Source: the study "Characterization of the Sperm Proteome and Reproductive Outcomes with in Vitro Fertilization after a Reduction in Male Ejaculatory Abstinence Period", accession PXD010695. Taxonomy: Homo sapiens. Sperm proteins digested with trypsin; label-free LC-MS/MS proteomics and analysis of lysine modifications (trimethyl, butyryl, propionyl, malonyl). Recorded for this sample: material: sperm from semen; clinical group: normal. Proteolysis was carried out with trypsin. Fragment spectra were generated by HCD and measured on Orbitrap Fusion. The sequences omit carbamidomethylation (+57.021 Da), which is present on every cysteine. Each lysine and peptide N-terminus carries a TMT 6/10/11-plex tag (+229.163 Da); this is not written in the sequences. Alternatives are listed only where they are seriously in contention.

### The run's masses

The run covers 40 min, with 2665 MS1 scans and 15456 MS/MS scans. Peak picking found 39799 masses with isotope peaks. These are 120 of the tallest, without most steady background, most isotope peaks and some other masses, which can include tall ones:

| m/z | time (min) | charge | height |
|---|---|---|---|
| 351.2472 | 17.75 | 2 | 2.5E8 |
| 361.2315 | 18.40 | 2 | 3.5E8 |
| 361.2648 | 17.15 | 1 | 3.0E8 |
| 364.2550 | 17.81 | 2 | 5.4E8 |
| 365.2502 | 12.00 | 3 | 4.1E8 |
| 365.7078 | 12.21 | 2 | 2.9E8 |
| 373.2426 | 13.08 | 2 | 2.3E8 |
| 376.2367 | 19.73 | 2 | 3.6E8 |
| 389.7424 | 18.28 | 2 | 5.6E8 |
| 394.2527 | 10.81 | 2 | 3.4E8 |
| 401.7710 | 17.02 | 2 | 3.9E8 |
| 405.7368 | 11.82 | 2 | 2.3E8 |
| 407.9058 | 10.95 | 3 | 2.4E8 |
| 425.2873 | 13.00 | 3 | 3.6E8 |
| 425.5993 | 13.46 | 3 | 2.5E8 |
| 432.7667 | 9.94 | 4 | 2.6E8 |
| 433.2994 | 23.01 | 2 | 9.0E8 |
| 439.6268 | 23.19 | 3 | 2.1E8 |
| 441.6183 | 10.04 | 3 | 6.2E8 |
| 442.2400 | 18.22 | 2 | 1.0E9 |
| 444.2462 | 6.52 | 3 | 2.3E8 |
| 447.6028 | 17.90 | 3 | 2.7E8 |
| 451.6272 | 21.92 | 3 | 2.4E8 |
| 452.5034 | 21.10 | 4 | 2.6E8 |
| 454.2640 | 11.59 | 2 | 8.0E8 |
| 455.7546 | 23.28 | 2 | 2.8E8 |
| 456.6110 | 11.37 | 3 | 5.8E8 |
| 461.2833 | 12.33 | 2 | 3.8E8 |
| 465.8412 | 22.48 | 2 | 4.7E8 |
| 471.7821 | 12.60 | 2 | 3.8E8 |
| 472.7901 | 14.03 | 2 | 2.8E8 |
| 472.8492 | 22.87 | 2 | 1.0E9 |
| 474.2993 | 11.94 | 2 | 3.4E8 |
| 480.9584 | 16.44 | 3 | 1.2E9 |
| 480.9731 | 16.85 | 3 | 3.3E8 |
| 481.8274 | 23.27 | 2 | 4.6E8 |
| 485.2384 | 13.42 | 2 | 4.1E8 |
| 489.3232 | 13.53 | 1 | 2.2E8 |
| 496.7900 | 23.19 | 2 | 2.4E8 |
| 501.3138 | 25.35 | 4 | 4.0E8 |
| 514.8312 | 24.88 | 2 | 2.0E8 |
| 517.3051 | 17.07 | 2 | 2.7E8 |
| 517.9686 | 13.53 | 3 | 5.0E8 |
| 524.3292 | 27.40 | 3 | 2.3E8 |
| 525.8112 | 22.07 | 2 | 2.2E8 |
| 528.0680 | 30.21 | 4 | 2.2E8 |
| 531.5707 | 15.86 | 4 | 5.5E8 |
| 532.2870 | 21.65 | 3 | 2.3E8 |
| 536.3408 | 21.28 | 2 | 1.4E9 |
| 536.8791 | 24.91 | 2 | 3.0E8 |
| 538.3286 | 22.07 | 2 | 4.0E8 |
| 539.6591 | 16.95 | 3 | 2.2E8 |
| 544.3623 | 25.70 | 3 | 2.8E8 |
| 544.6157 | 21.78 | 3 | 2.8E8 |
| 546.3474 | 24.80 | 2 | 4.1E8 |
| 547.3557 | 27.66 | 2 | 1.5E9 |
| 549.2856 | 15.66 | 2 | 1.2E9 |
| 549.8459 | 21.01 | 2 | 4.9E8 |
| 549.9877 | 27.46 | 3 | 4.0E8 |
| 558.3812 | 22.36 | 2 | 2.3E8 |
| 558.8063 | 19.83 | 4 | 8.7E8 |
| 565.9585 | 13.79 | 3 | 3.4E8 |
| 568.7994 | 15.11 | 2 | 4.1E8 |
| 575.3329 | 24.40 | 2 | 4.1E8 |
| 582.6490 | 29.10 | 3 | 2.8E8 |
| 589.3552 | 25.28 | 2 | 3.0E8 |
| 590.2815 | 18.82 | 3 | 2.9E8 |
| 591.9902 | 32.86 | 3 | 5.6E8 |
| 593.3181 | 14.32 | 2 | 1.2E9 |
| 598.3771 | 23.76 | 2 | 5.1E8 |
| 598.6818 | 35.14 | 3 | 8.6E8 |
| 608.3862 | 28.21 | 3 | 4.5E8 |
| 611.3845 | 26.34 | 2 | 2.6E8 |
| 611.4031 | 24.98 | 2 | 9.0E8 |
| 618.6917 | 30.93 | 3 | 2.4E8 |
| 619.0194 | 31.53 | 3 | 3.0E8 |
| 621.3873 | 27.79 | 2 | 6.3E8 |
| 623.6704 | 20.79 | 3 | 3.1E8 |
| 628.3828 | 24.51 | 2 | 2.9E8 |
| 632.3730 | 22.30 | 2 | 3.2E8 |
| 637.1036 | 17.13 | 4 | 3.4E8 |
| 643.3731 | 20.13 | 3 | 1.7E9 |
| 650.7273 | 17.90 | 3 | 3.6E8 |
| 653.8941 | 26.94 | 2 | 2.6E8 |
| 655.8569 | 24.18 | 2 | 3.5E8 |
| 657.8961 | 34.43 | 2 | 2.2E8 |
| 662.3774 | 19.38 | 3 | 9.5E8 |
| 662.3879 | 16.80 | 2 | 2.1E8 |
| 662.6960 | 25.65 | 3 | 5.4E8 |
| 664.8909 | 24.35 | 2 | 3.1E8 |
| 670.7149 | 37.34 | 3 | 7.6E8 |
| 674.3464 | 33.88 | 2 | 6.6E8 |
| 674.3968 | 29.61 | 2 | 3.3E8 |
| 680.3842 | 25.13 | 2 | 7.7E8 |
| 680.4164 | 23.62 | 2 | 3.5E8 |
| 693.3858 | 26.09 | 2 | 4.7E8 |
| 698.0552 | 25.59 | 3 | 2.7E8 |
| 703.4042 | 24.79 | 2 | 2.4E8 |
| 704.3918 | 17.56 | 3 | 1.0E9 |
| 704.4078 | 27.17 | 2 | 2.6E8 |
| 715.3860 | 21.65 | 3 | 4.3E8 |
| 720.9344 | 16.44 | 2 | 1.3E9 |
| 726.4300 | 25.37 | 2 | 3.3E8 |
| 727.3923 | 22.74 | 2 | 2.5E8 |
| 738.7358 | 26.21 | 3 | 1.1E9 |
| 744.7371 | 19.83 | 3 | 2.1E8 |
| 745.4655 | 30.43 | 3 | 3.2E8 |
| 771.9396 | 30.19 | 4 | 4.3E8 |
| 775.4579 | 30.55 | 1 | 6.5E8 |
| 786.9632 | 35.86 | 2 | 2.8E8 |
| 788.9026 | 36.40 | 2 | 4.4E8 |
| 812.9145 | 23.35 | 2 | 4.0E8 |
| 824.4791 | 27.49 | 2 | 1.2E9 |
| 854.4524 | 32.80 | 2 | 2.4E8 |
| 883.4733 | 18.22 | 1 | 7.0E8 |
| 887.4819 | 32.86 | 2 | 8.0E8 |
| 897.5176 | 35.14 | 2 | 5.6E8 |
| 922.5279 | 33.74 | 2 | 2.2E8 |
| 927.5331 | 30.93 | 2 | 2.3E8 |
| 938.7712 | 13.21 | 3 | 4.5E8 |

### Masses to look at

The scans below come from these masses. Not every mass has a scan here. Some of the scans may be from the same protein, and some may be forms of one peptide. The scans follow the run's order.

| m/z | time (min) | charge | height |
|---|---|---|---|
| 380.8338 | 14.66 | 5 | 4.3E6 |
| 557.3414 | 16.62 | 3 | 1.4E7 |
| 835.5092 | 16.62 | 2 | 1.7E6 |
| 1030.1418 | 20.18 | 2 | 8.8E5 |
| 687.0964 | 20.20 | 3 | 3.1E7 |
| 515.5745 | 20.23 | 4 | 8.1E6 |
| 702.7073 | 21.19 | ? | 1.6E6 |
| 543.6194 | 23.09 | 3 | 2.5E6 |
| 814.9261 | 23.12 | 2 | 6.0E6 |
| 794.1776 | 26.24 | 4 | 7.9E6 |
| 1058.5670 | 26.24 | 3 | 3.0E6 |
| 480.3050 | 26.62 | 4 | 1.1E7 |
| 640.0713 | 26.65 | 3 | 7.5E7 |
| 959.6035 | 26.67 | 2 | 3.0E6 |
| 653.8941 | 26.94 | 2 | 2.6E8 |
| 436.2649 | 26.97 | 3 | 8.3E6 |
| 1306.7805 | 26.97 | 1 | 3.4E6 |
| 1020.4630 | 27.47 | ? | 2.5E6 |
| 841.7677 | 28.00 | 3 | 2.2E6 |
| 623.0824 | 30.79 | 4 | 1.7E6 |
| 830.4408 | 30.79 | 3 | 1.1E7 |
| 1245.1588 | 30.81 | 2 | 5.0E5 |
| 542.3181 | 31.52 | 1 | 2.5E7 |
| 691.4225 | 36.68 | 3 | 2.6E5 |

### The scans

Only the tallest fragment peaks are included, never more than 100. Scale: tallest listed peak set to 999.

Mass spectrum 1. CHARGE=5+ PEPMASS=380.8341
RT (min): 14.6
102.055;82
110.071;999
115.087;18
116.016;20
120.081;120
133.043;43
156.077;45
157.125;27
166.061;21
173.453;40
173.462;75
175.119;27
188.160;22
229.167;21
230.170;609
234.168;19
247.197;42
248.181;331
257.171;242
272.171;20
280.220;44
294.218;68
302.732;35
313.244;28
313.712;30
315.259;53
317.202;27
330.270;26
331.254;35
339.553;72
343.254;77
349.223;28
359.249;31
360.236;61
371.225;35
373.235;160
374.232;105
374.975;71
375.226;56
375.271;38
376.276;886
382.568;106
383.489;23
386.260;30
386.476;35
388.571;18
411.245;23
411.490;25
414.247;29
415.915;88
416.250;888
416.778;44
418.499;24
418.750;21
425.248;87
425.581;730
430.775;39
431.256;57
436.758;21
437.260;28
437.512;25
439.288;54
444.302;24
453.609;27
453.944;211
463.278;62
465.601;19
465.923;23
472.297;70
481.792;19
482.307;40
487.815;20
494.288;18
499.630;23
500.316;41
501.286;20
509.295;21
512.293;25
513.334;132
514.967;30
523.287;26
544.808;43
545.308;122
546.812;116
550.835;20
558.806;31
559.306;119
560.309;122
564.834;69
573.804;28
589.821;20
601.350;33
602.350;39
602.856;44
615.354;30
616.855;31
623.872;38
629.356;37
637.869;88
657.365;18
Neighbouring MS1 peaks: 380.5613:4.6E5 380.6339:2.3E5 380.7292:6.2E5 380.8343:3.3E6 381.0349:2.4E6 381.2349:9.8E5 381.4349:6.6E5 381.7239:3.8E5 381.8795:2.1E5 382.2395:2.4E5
Peak identities: 102.055: E immonium, 110.071: H immonium, 133.043: C(cam) immonium, 230.170: intact tag, 257.171: y2++, 294.218: b1++, 313.712: y3++, 339.553: b4+++, 359.249: y1-NH3, 374.232: b2++, 376.276: y1, 382.568: b5+++, 425.581: b6+++, 430.775: b3++, 463.278: b7+++, 500.316: b4-NH3++, 512.293: y6-NH3++, 513.334: y2, 564.834: b5-NH3++, 629.356: b6-NH3++, 637.869: b6++, 657.365: y8++
Likeliest peptide: KCLREEIHK
Assignment confidence: 0.99
Source protein: Transmembrane emp24 domain-containing protein 10 (TMED10, P49755)

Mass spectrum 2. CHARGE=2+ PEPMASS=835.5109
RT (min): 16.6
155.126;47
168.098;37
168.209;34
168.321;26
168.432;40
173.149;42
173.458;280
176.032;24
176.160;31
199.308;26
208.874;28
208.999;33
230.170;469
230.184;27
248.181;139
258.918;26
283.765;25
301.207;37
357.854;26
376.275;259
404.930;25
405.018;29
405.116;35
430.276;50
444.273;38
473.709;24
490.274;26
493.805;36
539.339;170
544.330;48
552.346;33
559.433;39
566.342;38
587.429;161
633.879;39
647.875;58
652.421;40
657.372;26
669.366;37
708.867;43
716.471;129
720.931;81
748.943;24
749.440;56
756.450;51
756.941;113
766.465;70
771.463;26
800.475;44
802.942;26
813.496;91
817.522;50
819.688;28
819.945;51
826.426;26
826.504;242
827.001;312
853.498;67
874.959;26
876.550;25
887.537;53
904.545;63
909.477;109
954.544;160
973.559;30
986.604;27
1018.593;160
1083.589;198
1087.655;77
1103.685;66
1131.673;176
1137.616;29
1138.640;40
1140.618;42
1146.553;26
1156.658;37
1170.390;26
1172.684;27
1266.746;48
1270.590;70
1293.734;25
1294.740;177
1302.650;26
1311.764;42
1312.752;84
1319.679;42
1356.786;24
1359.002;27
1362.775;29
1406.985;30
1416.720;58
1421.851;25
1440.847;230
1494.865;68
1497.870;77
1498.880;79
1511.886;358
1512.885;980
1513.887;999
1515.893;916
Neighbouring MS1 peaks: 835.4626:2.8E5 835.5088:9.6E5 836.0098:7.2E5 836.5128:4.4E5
Peak identities: 230.170: intact tag, 376.275: y1, 539.339: y2, 559.433: a1, 566.342: b6++, 587.429: b1, 647.875: b7++, 652.421: y3, 716.471: b2, 749.440: y4-NH3, 766.465: y4, 817.522: b3, 826.504: parent-H2O++, 827.001: parent-NH3++, 853.498: y5, 876.550: a4, 904.545: b4, 954.544: y6, 1018.593: b5, 1083.589: y7, 1103.685: a6, 1131.673: b6, 1266.746: a7, 1294.740: b7
Likeliest peptide: KETSNLYK
Assignment confidence: 0.99
Source protein: Protein NipSnap homolog 1 (NIPSNAP1, Q9BPW8) (or a close relative)

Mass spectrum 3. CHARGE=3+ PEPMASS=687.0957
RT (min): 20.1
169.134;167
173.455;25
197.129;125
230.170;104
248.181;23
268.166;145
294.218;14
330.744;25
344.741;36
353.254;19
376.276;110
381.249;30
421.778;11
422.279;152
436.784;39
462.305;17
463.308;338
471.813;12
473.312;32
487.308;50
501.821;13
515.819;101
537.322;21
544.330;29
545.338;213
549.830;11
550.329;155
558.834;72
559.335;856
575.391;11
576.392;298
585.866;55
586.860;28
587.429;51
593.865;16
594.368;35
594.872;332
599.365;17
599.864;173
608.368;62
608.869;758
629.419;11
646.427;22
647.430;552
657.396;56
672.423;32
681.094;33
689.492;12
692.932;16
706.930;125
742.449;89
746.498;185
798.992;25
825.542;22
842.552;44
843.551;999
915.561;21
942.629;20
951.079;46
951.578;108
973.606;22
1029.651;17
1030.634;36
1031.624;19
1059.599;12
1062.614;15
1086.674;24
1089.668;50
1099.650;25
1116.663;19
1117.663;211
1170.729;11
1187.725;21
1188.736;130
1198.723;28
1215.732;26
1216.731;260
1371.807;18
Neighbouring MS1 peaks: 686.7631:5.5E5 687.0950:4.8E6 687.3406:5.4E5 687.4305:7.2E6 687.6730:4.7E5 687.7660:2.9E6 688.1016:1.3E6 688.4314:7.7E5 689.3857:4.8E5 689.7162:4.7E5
Peak identities: 169.134: internal VP-CO, 197.129: internal VP, 230.170: intact tag, 268.166: internal PVA, 294.218: b1++, 344.741: b2++, 376.276: y1, 381.249: internal PVAL, 422.279: y6++, 436.784: b4++, 463.308: y2, 471.813: y7++, 487.308: b5++, 515.819: b6++, 550.329: b7-H2O++, 559.335: b7++, 576.392: y3, 587.429: b1, 594.368: y10++, 599.864: b8-H2O++, 608.869: b8++, 629.419: y4-H2O, 647.430: y4, 657.396: b9++, 681.094: parent-H2O+++, 706.930: b10++, 742.449: b11++, 746.498: y5, 798.992: b12++, 825.542: y6-H2O, 843.551: y6, 973.606: b5, 1029.651: y8, 1030.634: b6, 1086.674: y9, 1089.668: a7, 1099.650: b7-H2O, 1117.663: b7, 1187.725: y10, 1188.736: a8, 1198.723: b8-H2O, 1216.731: b8, 1371.807: y12
Likeliest peptide: KTPSTGSVPVALSK
Assignment confidence: 0.99
Source protein: Transmembrane protein 190 (TMEM190, Q8WZ59)

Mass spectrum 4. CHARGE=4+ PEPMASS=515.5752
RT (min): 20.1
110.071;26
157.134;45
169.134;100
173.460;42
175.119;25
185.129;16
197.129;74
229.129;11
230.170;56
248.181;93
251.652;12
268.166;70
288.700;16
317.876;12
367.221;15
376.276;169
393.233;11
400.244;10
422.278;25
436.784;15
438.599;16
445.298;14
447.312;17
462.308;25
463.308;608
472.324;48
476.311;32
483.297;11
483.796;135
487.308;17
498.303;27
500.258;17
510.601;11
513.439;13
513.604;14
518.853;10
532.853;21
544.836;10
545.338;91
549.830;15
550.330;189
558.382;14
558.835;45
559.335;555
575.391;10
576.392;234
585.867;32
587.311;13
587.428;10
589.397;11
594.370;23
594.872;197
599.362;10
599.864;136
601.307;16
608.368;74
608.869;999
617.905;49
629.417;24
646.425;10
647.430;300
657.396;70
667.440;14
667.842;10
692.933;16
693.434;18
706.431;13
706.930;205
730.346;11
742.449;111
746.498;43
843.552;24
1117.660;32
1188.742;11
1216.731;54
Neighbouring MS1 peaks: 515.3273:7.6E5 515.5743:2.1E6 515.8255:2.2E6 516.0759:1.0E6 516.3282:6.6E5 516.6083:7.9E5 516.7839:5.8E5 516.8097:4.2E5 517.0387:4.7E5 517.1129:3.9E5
Same neutral mass as scan 3, in a different charge state and at about the same time. The peaks in common include that scan's y1, y2, y3, y4, y5, y6, y6++ and y10++.
Peak identities: 157.134: internal AL-CO, 169.134: internal VP-CO, 185.129: internal AL, 197.129: internal VP, 230.170: intact tag, 268.166: internal PVA, 288.700: y3++, 376.276: y1, 422.278: y6++, 436.784: b4++, 445.298: y2-H2O, 463.308: y2, 487.308: b5++, 550.330: b7-H2O++, 558.382: y3-H2O, 559.335: b7++, 576.392: y3, 587.428: b1, 594.370: y10++, 599.864: b8-H2O++, 608.869: b8++, 629.417: y4-H2O, 647.430: y4, 657.396: b9++, 706.930: b10++, 742.449: b11++, 746.498: y5, 843.552: y6, 1117.660: b7, 1188.742: a8, 1216.731: b8
Likeliest peptide: KTPSTGSVPVALSK
Assignment confidence: 0.99
Source protein: Transmembrane protein 190 (TMEM190, Q8WZ59)

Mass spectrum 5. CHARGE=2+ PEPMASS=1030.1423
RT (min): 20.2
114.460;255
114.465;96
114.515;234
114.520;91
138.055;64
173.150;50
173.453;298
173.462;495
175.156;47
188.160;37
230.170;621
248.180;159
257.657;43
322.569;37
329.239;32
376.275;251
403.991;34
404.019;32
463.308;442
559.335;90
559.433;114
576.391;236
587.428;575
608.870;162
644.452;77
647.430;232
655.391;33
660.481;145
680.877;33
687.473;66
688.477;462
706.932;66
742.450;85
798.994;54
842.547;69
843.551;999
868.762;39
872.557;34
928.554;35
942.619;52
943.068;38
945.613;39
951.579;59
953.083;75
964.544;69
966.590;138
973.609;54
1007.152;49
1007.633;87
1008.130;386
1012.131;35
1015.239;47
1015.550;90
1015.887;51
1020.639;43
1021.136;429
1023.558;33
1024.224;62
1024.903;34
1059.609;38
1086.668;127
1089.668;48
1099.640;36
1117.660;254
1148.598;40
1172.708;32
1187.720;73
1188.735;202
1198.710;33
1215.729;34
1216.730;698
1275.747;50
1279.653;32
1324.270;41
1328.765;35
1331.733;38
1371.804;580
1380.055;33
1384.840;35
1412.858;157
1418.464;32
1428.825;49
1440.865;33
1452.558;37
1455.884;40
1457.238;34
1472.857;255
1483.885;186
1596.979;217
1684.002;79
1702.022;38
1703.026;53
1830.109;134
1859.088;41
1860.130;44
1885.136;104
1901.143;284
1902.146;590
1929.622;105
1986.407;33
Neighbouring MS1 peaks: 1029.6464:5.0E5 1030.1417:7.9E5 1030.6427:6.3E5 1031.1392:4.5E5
Same neutral mass as scan 4, at another charge and at about the same time. Shared peaks include scan 4's b8++, b10++, b11++, y1, y2, y3, y4 and y6.
Peak identities: 230.170: intact tag, 376.275: y1, 463.308: y2, 559.335: b7++, 559.433: a1, 576.391: y3, 587.428: b1, 608.870: b8++, 647.430: y4, 660.481: a2, 688.477: b2, 706.932: b10++, 742.450: b11++, 798.994: b12++, 843.551: y6, 872.557: b4, 942.619: y7, 945.613: a5, 973.609: b5, 1021.136: parent-H2O++, 1086.668: y9, 1089.668: a7, 1099.640: b7-H2O, 1117.660: b7, 1187.720: y10, 1188.735: a8, 1198.710: b8-H2O, 1216.730: b8, 1371.804: y12, 1412.858: b10, 1472.857: y13, 1483.885: b11, 1596.979: b12, 1684.002: b13
Likeliest peptide: KTPSTGSVPVALSK
Assignment confidence: 0.99
Source protein: Transmembrane protein 190 (TMEM190, Q8WZ59)

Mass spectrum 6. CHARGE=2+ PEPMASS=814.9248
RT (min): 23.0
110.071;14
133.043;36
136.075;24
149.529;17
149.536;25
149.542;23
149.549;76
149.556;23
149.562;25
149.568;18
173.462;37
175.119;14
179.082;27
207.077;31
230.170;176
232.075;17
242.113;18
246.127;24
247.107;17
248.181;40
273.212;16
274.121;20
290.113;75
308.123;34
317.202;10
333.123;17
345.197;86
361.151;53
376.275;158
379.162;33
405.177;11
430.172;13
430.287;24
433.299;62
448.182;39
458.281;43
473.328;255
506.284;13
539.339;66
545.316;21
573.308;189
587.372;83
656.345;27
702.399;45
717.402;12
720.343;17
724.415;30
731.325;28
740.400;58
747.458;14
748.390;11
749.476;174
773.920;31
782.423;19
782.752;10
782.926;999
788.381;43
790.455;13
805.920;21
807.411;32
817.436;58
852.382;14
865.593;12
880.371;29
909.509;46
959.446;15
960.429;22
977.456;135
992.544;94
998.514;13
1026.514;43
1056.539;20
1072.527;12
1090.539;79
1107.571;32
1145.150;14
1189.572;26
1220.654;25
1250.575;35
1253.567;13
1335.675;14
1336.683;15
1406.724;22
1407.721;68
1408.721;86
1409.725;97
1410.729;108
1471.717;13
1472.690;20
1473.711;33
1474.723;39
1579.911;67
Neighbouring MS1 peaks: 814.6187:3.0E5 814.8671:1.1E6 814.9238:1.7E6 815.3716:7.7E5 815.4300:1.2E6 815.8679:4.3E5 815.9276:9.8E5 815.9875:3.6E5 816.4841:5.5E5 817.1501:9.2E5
Peak identities: 133.043: C(cam) immonium, 136.075: Y immonium, 230.170: intact tag, 317.202: a1, 345.197: b1, 376.275: y1, 430.287: a2, 458.281: b2, 539.339: y2, 545.316: a3, 573.308: b3, 656.345: b4-CH4SO, 720.343: b4, 749.476: y4, 782.926: parent-CH4SO++, 805.920: parent-H2O++, 852.382: a5, 880.371: b5, 909.509: y5, 992.544: y6-CH4SO, 1026.514: b7-CH4SO, 1056.539: y6, 1107.571: y7-CH4SO, 1189.572: b8-CH4SO, 1220.654: y8-CH4SO, 1253.567: b8
Likeliest peptide: DLDM(+15.99)CPLYK
Assignment confidence: 0.99
Source protein: Inactive serine protease 54 (PRSS54, Q6PEW0)

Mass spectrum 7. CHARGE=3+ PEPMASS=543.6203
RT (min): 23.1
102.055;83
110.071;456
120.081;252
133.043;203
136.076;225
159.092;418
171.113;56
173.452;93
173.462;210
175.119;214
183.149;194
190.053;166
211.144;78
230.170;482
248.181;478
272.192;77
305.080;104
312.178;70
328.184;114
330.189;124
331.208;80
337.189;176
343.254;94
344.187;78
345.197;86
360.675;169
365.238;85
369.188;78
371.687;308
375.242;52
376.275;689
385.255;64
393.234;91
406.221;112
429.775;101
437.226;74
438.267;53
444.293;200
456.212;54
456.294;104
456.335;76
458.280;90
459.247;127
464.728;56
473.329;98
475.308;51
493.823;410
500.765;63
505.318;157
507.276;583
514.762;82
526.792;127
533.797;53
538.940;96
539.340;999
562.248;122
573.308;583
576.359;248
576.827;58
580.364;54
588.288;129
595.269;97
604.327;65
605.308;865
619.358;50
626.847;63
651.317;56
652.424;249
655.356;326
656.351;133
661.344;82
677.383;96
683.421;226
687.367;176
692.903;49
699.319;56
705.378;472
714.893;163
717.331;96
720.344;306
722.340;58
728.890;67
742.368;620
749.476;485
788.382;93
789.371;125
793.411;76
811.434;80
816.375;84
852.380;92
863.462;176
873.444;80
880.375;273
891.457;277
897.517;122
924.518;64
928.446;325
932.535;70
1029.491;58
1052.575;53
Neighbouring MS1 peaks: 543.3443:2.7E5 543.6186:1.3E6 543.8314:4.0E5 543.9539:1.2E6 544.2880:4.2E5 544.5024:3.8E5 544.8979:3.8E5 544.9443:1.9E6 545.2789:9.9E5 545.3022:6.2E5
The same neutral mass as scan 6, at another charge and at about the same time. Shared peaks include scan 6's b1, b2, b3, b4, b5, y1, y2 and y4.
Peak identities: 133.043: C(cam) immonium, 136.076: Y immonium, 230.170: intact tag, 345.197: b1, 375.242: y4++, 376.275: y1, 458.280: b2, 539.340: y2, 573.308: b3, 652.424: y3, 720.344: b4, 749.476: y4, 816.375: b5-CH4SO, 852.380: a5, 880.375: b5
Likeliest peptide: DLDM(+15.99)CPLYK
Assignment confidence: 0.99
Source protein: Inactive serine protease 54 (PRSS54, Q6PEW0)

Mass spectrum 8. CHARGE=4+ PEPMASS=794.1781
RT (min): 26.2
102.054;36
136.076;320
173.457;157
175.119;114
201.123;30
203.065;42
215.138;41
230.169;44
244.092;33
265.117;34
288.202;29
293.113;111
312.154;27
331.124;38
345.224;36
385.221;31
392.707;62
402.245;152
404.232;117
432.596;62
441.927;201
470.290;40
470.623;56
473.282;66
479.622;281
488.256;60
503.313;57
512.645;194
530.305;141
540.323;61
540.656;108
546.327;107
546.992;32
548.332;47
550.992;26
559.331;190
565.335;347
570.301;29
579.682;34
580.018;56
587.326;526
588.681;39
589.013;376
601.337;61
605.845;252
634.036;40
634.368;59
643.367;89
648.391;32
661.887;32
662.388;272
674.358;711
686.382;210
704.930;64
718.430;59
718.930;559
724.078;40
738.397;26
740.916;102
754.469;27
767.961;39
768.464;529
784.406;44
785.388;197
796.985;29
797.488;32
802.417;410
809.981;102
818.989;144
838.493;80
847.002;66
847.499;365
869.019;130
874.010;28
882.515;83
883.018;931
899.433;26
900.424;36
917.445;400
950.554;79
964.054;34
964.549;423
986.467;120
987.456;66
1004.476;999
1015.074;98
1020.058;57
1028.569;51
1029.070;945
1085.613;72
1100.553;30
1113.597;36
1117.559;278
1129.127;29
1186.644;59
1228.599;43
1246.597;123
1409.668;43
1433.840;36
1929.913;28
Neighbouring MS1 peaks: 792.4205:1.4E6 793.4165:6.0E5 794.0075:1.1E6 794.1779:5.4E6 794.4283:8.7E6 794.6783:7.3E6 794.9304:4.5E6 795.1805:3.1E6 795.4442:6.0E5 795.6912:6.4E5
Peak identities: 102.054: E immonium, 136.076: Y immonium, 175.119: y1, 201.123: internal VT, 203.065: internal SD, 230.169: intact tag, 244.092: internal DQ, 265.117: internal YE-CO, 288.202: y2, 293.113: internal YE, 331.124: internal SDQ, 345.224: y3, 385.221: y4-NH3, 392.707: y9-H2O++, 402.245: y4, 404.232: b6+++, 441.927: b7+++, 473.282: y5, 479.622: b8+++, 488.256: b2, 512.645: b9+++, 530.305: y6, 546.327: b10+++, 548.332: b5++, 565.335: b11+++, 570.301: y7-NH3, 587.326: y7, 589.013: b12+++, 601.337: b3, 605.845: b6++, 643.367: b13+++, 662.388: b7++, 674.358: y8, 686.382: b14+++, 718.930: b8++, 724.078: b15+++, 738.397: b4, 768.464: b9++, 784.406: y9-H2O, 785.388: y9-NH3, 802.417: y9, 809.981: b10-H2O++, 818.989: b10++, 838.493: b11-H2O++, 847.499: b11++, 874.010: b12-H2O++, 883.018: b12++, 899.433: y10-H2O, 900.424: y10-NH3, 917.445: y10, 964.549: b13++, 986.467: y11-H2O, 987.456: y11-NH3, 1004.476: y11, 1020.058: b14-H2O++, 1029.070: b14++, 1085.613: b15++, 1117.559: y12, 1129.127: b16++, 1186.644: b17++, 1228.599: y13-H2O, 1246.597: y13, 1409.668: y14
Likeliest peptide: EEIHKDLLVTGAYEISDQSGGAGGLR
Assignment confidence: 0.99
Source protein: Transmembrane emp24 domain-containing protein 10 (TMED10, P49755)

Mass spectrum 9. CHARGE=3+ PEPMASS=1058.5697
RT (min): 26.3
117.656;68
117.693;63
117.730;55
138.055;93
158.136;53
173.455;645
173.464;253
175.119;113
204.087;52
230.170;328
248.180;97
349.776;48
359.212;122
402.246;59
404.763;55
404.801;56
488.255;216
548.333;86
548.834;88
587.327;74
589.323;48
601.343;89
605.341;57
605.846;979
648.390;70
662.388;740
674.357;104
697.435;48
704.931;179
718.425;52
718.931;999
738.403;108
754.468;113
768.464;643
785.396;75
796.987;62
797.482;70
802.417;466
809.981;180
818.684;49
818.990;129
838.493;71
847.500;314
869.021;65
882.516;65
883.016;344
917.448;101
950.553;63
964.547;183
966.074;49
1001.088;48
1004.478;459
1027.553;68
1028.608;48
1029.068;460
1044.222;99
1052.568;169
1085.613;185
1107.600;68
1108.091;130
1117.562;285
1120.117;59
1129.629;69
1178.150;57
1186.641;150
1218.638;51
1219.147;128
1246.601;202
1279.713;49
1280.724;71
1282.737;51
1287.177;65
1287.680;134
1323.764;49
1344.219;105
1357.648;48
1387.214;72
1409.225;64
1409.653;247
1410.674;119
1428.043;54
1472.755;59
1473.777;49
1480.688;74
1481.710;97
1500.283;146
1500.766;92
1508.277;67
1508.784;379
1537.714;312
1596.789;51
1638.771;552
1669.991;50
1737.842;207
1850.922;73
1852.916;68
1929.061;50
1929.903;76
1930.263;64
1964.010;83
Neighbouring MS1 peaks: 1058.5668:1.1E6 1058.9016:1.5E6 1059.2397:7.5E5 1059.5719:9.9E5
Same neutral mass as scan 8, in a different charge state and at about the same time. The peaks in common include that scan's y7, y8, y9, y10, y11, y12, y13 and y14.
Peak identities: 175.119: y1, 230.170: intact tag, 359.212: b1, 402.246: y4, 488.255: b2, 548.333: b5++, 548.834: b5++ isotope, 587.327: y7, 601.343: b3, 605.846: b6++, 662.388: b7++, 674.357: y8, 718.931: b8++, 738.403: b4, 768.464: b9++, 785.396: y9-NH3, 802.417: y9, 809.981: b10-H2O++, 818.990: b10++, 838.493: b11-H2O++, 847.500: b11++, 883.016: b12++, 917.448: y10, 964.547: b13++, 1004.478: y11, 1029.068: b14++, 1052.568: parent-H2O+++, 1085.613: b15++, 1117.562: y12, 1120.117: b16-H2O++, 1186.641: b17++, 1218.638: y22++, 1219.147: y22++ isotope, 1246.601: y13, 1287.177: y23++, 1287.680: y23++ isotope, 1323.764: b7, 1409.653: y14, 1480.688: y15, 1500.283: b25++, 1537.714: y16, 1638.771: y17, 1737.842: y18, 1850.922: y19, 1964.010: y20
Likeliest peptide: EEIHKDLLVTGAYEISDQSGGAGGLR
Assignment confidence: 0.99
Source protein: Transmembrane emp24 domain-containing protein 10 (TMED10, P49755)

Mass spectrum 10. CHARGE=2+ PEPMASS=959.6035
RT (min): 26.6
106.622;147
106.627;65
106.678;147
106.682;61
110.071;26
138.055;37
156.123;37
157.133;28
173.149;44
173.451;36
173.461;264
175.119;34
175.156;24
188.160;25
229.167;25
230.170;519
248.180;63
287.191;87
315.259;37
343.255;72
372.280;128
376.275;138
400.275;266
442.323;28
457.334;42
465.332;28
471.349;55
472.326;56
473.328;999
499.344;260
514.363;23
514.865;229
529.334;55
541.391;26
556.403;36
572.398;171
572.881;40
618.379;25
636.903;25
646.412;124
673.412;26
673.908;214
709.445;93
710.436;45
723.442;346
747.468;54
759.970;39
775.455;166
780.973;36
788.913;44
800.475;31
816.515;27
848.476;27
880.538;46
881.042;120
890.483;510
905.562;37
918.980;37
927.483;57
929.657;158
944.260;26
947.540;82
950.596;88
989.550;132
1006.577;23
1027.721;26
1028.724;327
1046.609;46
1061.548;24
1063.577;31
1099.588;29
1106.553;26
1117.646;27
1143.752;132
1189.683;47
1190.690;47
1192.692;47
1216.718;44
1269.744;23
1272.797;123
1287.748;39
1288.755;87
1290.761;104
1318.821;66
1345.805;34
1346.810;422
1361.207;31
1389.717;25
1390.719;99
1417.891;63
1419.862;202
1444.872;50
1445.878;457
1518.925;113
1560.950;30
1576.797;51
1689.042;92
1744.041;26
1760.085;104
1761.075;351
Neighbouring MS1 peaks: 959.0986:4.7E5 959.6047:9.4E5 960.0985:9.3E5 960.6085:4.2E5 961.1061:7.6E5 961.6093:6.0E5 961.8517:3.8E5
Peak identities: 230.170: intact tag, 287.191: b1, 372.280: a2, 376.275: y1, 400.275: b2, 457.334: internal VK, 471.349: a3, 473.328: y2, 499.344: b3, 514.865: y5++, 556.403: internal VKV, 572.398: y3, 636.903: y7++, 646.412: b4, 673.908: b8++, 710.436: y8++, 723.442: b9++, 759.970: y9++, 775.455: b5, 816.515: y10++, 890.483: b6, 929.657: y4, 950.596: parent-H2O++, 989.550: b7, 1028.724: y5, 1143.752: y6, 1272.797: y7, 1318.821: a8, 1346.810: b8, 1417.891: a9, 1419.862: y8, 1445.878: b9, 1518.925: y9
Likeliest peptide: GIVFEDVKVPK
Assignment confidence: 0.99
Source protein: Medium-chain specific acyl-CoA dehydrogenase, mitochondrial (ACADM, P11310)

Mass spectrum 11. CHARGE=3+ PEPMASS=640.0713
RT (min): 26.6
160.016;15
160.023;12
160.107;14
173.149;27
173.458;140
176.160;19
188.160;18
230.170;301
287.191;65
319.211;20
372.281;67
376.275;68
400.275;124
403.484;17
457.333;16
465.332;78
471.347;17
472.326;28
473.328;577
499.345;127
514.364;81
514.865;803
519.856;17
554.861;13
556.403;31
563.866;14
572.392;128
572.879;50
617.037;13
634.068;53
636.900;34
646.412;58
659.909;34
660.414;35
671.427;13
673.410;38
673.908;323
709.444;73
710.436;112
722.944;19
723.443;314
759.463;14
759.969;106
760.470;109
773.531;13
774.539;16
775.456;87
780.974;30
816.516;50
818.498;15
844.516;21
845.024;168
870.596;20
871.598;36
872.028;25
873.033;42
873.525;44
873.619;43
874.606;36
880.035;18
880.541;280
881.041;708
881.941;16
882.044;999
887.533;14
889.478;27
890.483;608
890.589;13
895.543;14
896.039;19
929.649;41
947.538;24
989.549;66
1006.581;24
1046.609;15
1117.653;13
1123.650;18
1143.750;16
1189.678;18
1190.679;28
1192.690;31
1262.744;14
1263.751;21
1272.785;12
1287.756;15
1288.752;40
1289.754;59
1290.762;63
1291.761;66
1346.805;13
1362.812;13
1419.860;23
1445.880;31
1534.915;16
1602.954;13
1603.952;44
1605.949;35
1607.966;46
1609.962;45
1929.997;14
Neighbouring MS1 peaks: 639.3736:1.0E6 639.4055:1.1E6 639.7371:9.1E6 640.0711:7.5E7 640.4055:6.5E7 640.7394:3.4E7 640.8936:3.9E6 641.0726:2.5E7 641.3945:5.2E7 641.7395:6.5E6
Same neutral mass as scan 10, at another charge and at about the same time. Shared peaks include that scan's y5++, y6, y7, y7++, y8, y8++, y9++ and y10++.
Peak identities: 230.170: intact tag, 287.191: b1, 372.281: a2, 376.275: y1, 400.275: b2, 457.333: internal VK, 465.332: y4++, 471.347: a3, 473.328: y2, 499.345: b3, 514.865: y5++, 556.403: internal VKV, 563.866: y6-NH3++, 572.392: y3, 634.068: parent-H2O+++, 636.900: y7++, 646.412: b4, 671.427: internal DVKV, 673.908: b8++, 710.436: y8++, 723.443: b9++, 759.969: y9++, 760.470: y9++ isotope, 775.456: b5, 816.516: y10++, 890.483: b6, 929.649: y4, 989.549: b7, 1143.750: y6, 1272.785: y7, 1346.805: b8, 1419.860: y8, 1445.880: b9
Likeliest peptide: GIVFEDVKVPK
Assignment confidence: 0.99
Source protein: Medium-chain specific acyl-CoA dehydrogenase, mitochondrial (ACADM, P11310)

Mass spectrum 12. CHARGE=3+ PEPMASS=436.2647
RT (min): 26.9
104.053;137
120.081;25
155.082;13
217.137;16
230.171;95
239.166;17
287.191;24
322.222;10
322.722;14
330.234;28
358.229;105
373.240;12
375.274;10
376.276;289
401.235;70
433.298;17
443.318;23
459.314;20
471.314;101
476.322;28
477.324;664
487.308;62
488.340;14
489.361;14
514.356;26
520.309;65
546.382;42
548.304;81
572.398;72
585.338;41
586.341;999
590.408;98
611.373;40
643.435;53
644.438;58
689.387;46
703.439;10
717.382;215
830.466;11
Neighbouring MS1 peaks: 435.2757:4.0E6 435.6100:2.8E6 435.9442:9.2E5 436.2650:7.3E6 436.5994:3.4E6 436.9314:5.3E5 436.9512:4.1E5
Peak identities: 104.053: M immonium, 230.171: intact tag, 239.166: y2++, 287.191: b1, 330.234: a2, 358.229: b2, 376.276: y1, 443.318: a3, 459.314: y2-H2O, 471.314: b3, 477.324: y2, 572.398: y3-H2O, 586.341: b4, 590.408: y3, 689.387: a5, 703.439: y4-H2O, 717.382: b5, 830.466: b6
Likeliest peptide: GALDMLTK
Assignment confidence: 0.99
Source protein: L-xylulose reductase (DCXR, Q7Z4W1)

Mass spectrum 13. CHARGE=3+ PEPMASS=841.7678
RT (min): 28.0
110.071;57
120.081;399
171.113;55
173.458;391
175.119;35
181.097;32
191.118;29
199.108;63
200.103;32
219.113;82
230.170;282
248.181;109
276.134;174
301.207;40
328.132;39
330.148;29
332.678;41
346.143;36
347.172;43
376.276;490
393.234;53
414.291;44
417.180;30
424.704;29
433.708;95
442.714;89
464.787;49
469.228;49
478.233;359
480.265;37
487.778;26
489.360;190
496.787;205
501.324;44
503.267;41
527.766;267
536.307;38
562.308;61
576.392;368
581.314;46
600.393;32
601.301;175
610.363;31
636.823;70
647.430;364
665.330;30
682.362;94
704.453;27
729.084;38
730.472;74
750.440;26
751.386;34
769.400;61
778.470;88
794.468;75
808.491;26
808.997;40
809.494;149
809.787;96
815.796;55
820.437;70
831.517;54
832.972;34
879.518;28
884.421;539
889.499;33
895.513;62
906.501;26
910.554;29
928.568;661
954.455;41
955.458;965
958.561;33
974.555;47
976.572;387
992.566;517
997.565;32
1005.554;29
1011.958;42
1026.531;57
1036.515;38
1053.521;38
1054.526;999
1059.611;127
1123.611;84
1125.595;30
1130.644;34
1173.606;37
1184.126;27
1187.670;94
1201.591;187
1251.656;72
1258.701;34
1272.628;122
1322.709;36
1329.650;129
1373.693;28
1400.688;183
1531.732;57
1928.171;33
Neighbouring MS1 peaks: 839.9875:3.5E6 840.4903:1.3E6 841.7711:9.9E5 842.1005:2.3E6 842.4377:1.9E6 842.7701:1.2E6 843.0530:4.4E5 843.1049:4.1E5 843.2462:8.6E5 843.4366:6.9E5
Peak identities: 120.081: F immonium, 171.113: internal AV, 181.097: internal PT-H2O, 191.118: internal FA-CO, 199.108: internal PT, 200.103: internal AGA, 219.113: internal FA, 230.170: intact tag, 276.134: internal FAG, 328.132: internal PTM(+15.99)-H2O, 330.148: internal MPT, 346.143: internal PTM(+15.99), 347.172: internal FAGA, 376.276: y1, 393.234: b1, 417.180: internal PTM(+15.99)A, 464.787: y7-CH4SO++, 480.265: b2, 487.778: y7-H2O++, 489.360: y2, 496.787: y7++, 562.308: y8++, 576.392: y3, 581.314: b3, 647.430: y4, 682.362: b4, 730.472: y5-CH4SO, 751.386: b5-H2O, 769.400: b5, 794.468: y5, 820.437: y14++, 831.517: y6-CH4SO, 884.421: b6, 895.513: y6, 928.568: y7-CH4SO, 955.458: b7, 974.555: y7-H2O, 992.566: y7, 1026.531: a8, 1036.515: b8-H2O, 1054.526: b8, 1059.611: y8-CH4SO, 1123.611: y8, 1130.644: y9-CH4SO, 1173.606: a9, 1187.670: y10-CH4SO, 1201.591: b9, 1251.656: y10, 1258.701: y11-CH4SO, 1272.628: b10, 1322.709: y11, 1329.650: b11, 1400.688: b12, 1531.732: b13
Likeliest peptide: YSTTSDAVFAGAMPTM(+15.99)ASIK
Assignment confidence: 0.99
Source protein: Probable C-mannosyltransferase DPY19L2 (DPY19L2, Q6NUT2)

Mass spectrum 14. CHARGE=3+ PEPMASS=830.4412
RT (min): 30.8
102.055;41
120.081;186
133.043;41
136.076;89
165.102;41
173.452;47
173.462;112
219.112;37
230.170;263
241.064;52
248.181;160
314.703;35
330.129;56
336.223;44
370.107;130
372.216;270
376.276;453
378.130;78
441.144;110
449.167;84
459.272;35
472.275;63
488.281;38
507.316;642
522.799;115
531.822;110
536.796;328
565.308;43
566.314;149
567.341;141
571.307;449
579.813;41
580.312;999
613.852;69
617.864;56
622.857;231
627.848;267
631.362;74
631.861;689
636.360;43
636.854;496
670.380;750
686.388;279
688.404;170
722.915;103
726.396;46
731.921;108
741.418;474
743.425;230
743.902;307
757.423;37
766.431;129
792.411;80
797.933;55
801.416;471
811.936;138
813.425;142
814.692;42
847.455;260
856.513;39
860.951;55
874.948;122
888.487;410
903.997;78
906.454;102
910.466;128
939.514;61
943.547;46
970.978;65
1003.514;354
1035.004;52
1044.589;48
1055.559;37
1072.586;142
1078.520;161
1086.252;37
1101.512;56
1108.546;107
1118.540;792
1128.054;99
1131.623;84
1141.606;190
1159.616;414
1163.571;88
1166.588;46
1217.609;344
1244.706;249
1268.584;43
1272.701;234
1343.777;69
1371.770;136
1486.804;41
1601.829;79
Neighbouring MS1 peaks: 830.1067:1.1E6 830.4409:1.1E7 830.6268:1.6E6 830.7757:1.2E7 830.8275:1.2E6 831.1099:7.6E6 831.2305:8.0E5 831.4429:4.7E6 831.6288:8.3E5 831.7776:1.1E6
Peak identities: 102.055: E immonium, 120.081: F immonium, 136.076: Y immonium, 219.112: internal FA, 230.170: intact tag, 314.703: b3++, 330.129: internal VN(+0.98)D, 372.216: b4++, 376.276: y1, 378.130: internal N(+0.98)DF, 449.167: internal N(+0.98)DFA, 472.275: b6++, 507.316: y2, 536.796: b7++, 571.307: b8-H2O++, 580.312: b8++, 627.848: b9-H2O++, 636.854: b9++, 670.380: y3, 686.388: b10++, 726.396: b4-NH3, 741.418: y4, 743.425: b4, 743.902: b11++, 792.411: b12-H2O++, 801.416: b12++, 856.513: b5, 874.948: b13++, 888.487: y5, 910.466: b14++, 943.547: b6, 1003.514: y6, 1044.589: a7, 1055.559: b7-NH3, 1072.586: b7, 1101.512: y7-NH3, 1118.540: y7, 1131.623: a8, 1141.606: b8-H2O, 1159.616: b8, 1217.609: y8, 1244.706: a9, 1272.701: b9, 1343.777: a10, 1371.770: b10, 1486.804: b11, 1601.829: b12
Likeliest peptide: RLEDLSESIVN(+0.98)DFAYMK
Assignment confidence: 0.99
Source protein: Transmembrane emp24 domain-containing protein 10 (TMED10, P49755)

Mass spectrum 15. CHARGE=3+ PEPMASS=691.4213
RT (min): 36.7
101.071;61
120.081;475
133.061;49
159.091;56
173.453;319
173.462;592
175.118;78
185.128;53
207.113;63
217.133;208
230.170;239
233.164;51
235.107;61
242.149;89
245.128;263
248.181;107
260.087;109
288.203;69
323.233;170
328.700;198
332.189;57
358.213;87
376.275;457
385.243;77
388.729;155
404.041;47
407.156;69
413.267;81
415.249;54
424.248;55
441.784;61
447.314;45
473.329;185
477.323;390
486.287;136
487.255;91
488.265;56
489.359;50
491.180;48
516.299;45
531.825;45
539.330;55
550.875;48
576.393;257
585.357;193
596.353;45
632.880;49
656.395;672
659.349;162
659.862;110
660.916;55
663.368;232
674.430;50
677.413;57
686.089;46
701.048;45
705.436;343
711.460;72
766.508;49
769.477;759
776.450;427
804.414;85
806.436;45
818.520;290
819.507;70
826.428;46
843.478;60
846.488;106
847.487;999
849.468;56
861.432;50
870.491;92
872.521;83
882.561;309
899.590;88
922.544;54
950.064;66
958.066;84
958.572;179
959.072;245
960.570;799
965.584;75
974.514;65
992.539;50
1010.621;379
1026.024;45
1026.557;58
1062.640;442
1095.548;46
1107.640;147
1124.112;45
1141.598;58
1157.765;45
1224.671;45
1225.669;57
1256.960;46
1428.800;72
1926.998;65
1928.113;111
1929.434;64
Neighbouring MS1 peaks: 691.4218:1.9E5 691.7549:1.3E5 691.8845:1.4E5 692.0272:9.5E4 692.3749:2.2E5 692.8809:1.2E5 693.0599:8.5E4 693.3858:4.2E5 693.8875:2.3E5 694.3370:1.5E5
Peak identities: 101.071: Q immonium, 120.081: F immonium, 230.170: intact tag, 242.149: internal AAV, 358.213: internal PFL, 376.275: y1, 415.249: b2, 477.323: y2, 486.287: b3, 487.255: internal PFLE, 531.825: y7++, 576.393: y3, 585.357: b4, 656.395: b5, 705.436: y4, 769.477: b6, 818.520: y5, 882.561: b7, 965.584: y6, 1010.621: b8, 1062.640: y7
Likeliest peptide: NAAVALLQPFLEVTK
Assignment confidence: 0.99
Source protein: L-xylulose reductase (DCXR, Q7Z4W1)

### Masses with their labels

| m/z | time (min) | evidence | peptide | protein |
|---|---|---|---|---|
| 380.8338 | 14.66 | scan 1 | KCLREEIHK | TMED10 |
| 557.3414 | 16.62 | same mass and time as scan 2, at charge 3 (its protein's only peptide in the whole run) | KETSNLYK | NIPSNAP1 (or a close relative) (rests on one peptide) |
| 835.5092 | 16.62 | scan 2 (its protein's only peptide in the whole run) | KETSNLYK | NIPSNAP1 (or a close relative) (rests on one peptide) |
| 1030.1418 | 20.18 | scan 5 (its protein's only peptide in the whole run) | KTPSTGSVPVALSK | TMEM190 (rests on one peptide) |
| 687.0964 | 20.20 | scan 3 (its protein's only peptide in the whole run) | KTPSTGSVPVALSK | TMEM190 (rests on one peptide) |
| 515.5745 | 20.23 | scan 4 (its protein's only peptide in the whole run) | KTPSTGSVPVALSK | TMEM190 (rests on one peptide) |
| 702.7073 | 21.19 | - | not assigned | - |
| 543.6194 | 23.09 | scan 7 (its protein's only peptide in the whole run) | DLDM(+15.99)CPLYK | PRSS54 (rests on one peptide) |
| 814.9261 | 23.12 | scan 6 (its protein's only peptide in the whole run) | DLDM(+15.99)CPLYK | PRSS54 (rests on one peptide) |
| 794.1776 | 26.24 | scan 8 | EEIHKDLLVTGAYEISDQSGGAGGLR | TMED10 |
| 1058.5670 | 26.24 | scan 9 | EEIHKDLLVTGAYEISDQSGGAGGLR | TMED10 |
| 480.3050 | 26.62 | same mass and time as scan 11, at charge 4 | GIVFEDVKVPK | ACADM |
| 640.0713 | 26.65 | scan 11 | GIVFEDVKVPK | ACADM |
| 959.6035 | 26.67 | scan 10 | GIVFEDVKVPK | ACADM |
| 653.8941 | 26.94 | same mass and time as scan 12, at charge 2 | GALDMLTK | DCXR |
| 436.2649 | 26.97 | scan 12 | GALDMLTK | DCXR |
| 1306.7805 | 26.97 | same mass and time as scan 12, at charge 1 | GALDMLTK | DCXR |
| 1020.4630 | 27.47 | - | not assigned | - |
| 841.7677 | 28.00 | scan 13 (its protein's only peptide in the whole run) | YSTTSDAVFAGAMPTM(+15.99)ASIK | DPY19L2 (rests on one peptide) |
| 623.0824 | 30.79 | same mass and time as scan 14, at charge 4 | RLEDLSESIVN(+0.98)DFAYMK | TMED10 |
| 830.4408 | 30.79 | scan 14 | RLEDLSESIVN(+0.98)DFAYMK | TMED10 |
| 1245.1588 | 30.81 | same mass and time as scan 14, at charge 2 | RLEDLSESIVN(+0.98)DFAYMK | TMED10 |
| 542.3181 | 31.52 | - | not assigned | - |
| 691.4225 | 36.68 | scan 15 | NAAVALLQPFLEVTK | DCXR |

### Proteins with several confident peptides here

- Scans 1, 8, 9 and 14: 3 peptides of Transmembrane emp24 domain-containing protein 10 (TMED10, P49755). These scans cover residues 42-71 and 153-169 of its 219 residues.
- Scans 12 and 15: 2 peptides of L-xylulose reductase (DCXR, Q7Z4W1). These scans cover residues 83-97 and 154-161 of its 244 residues.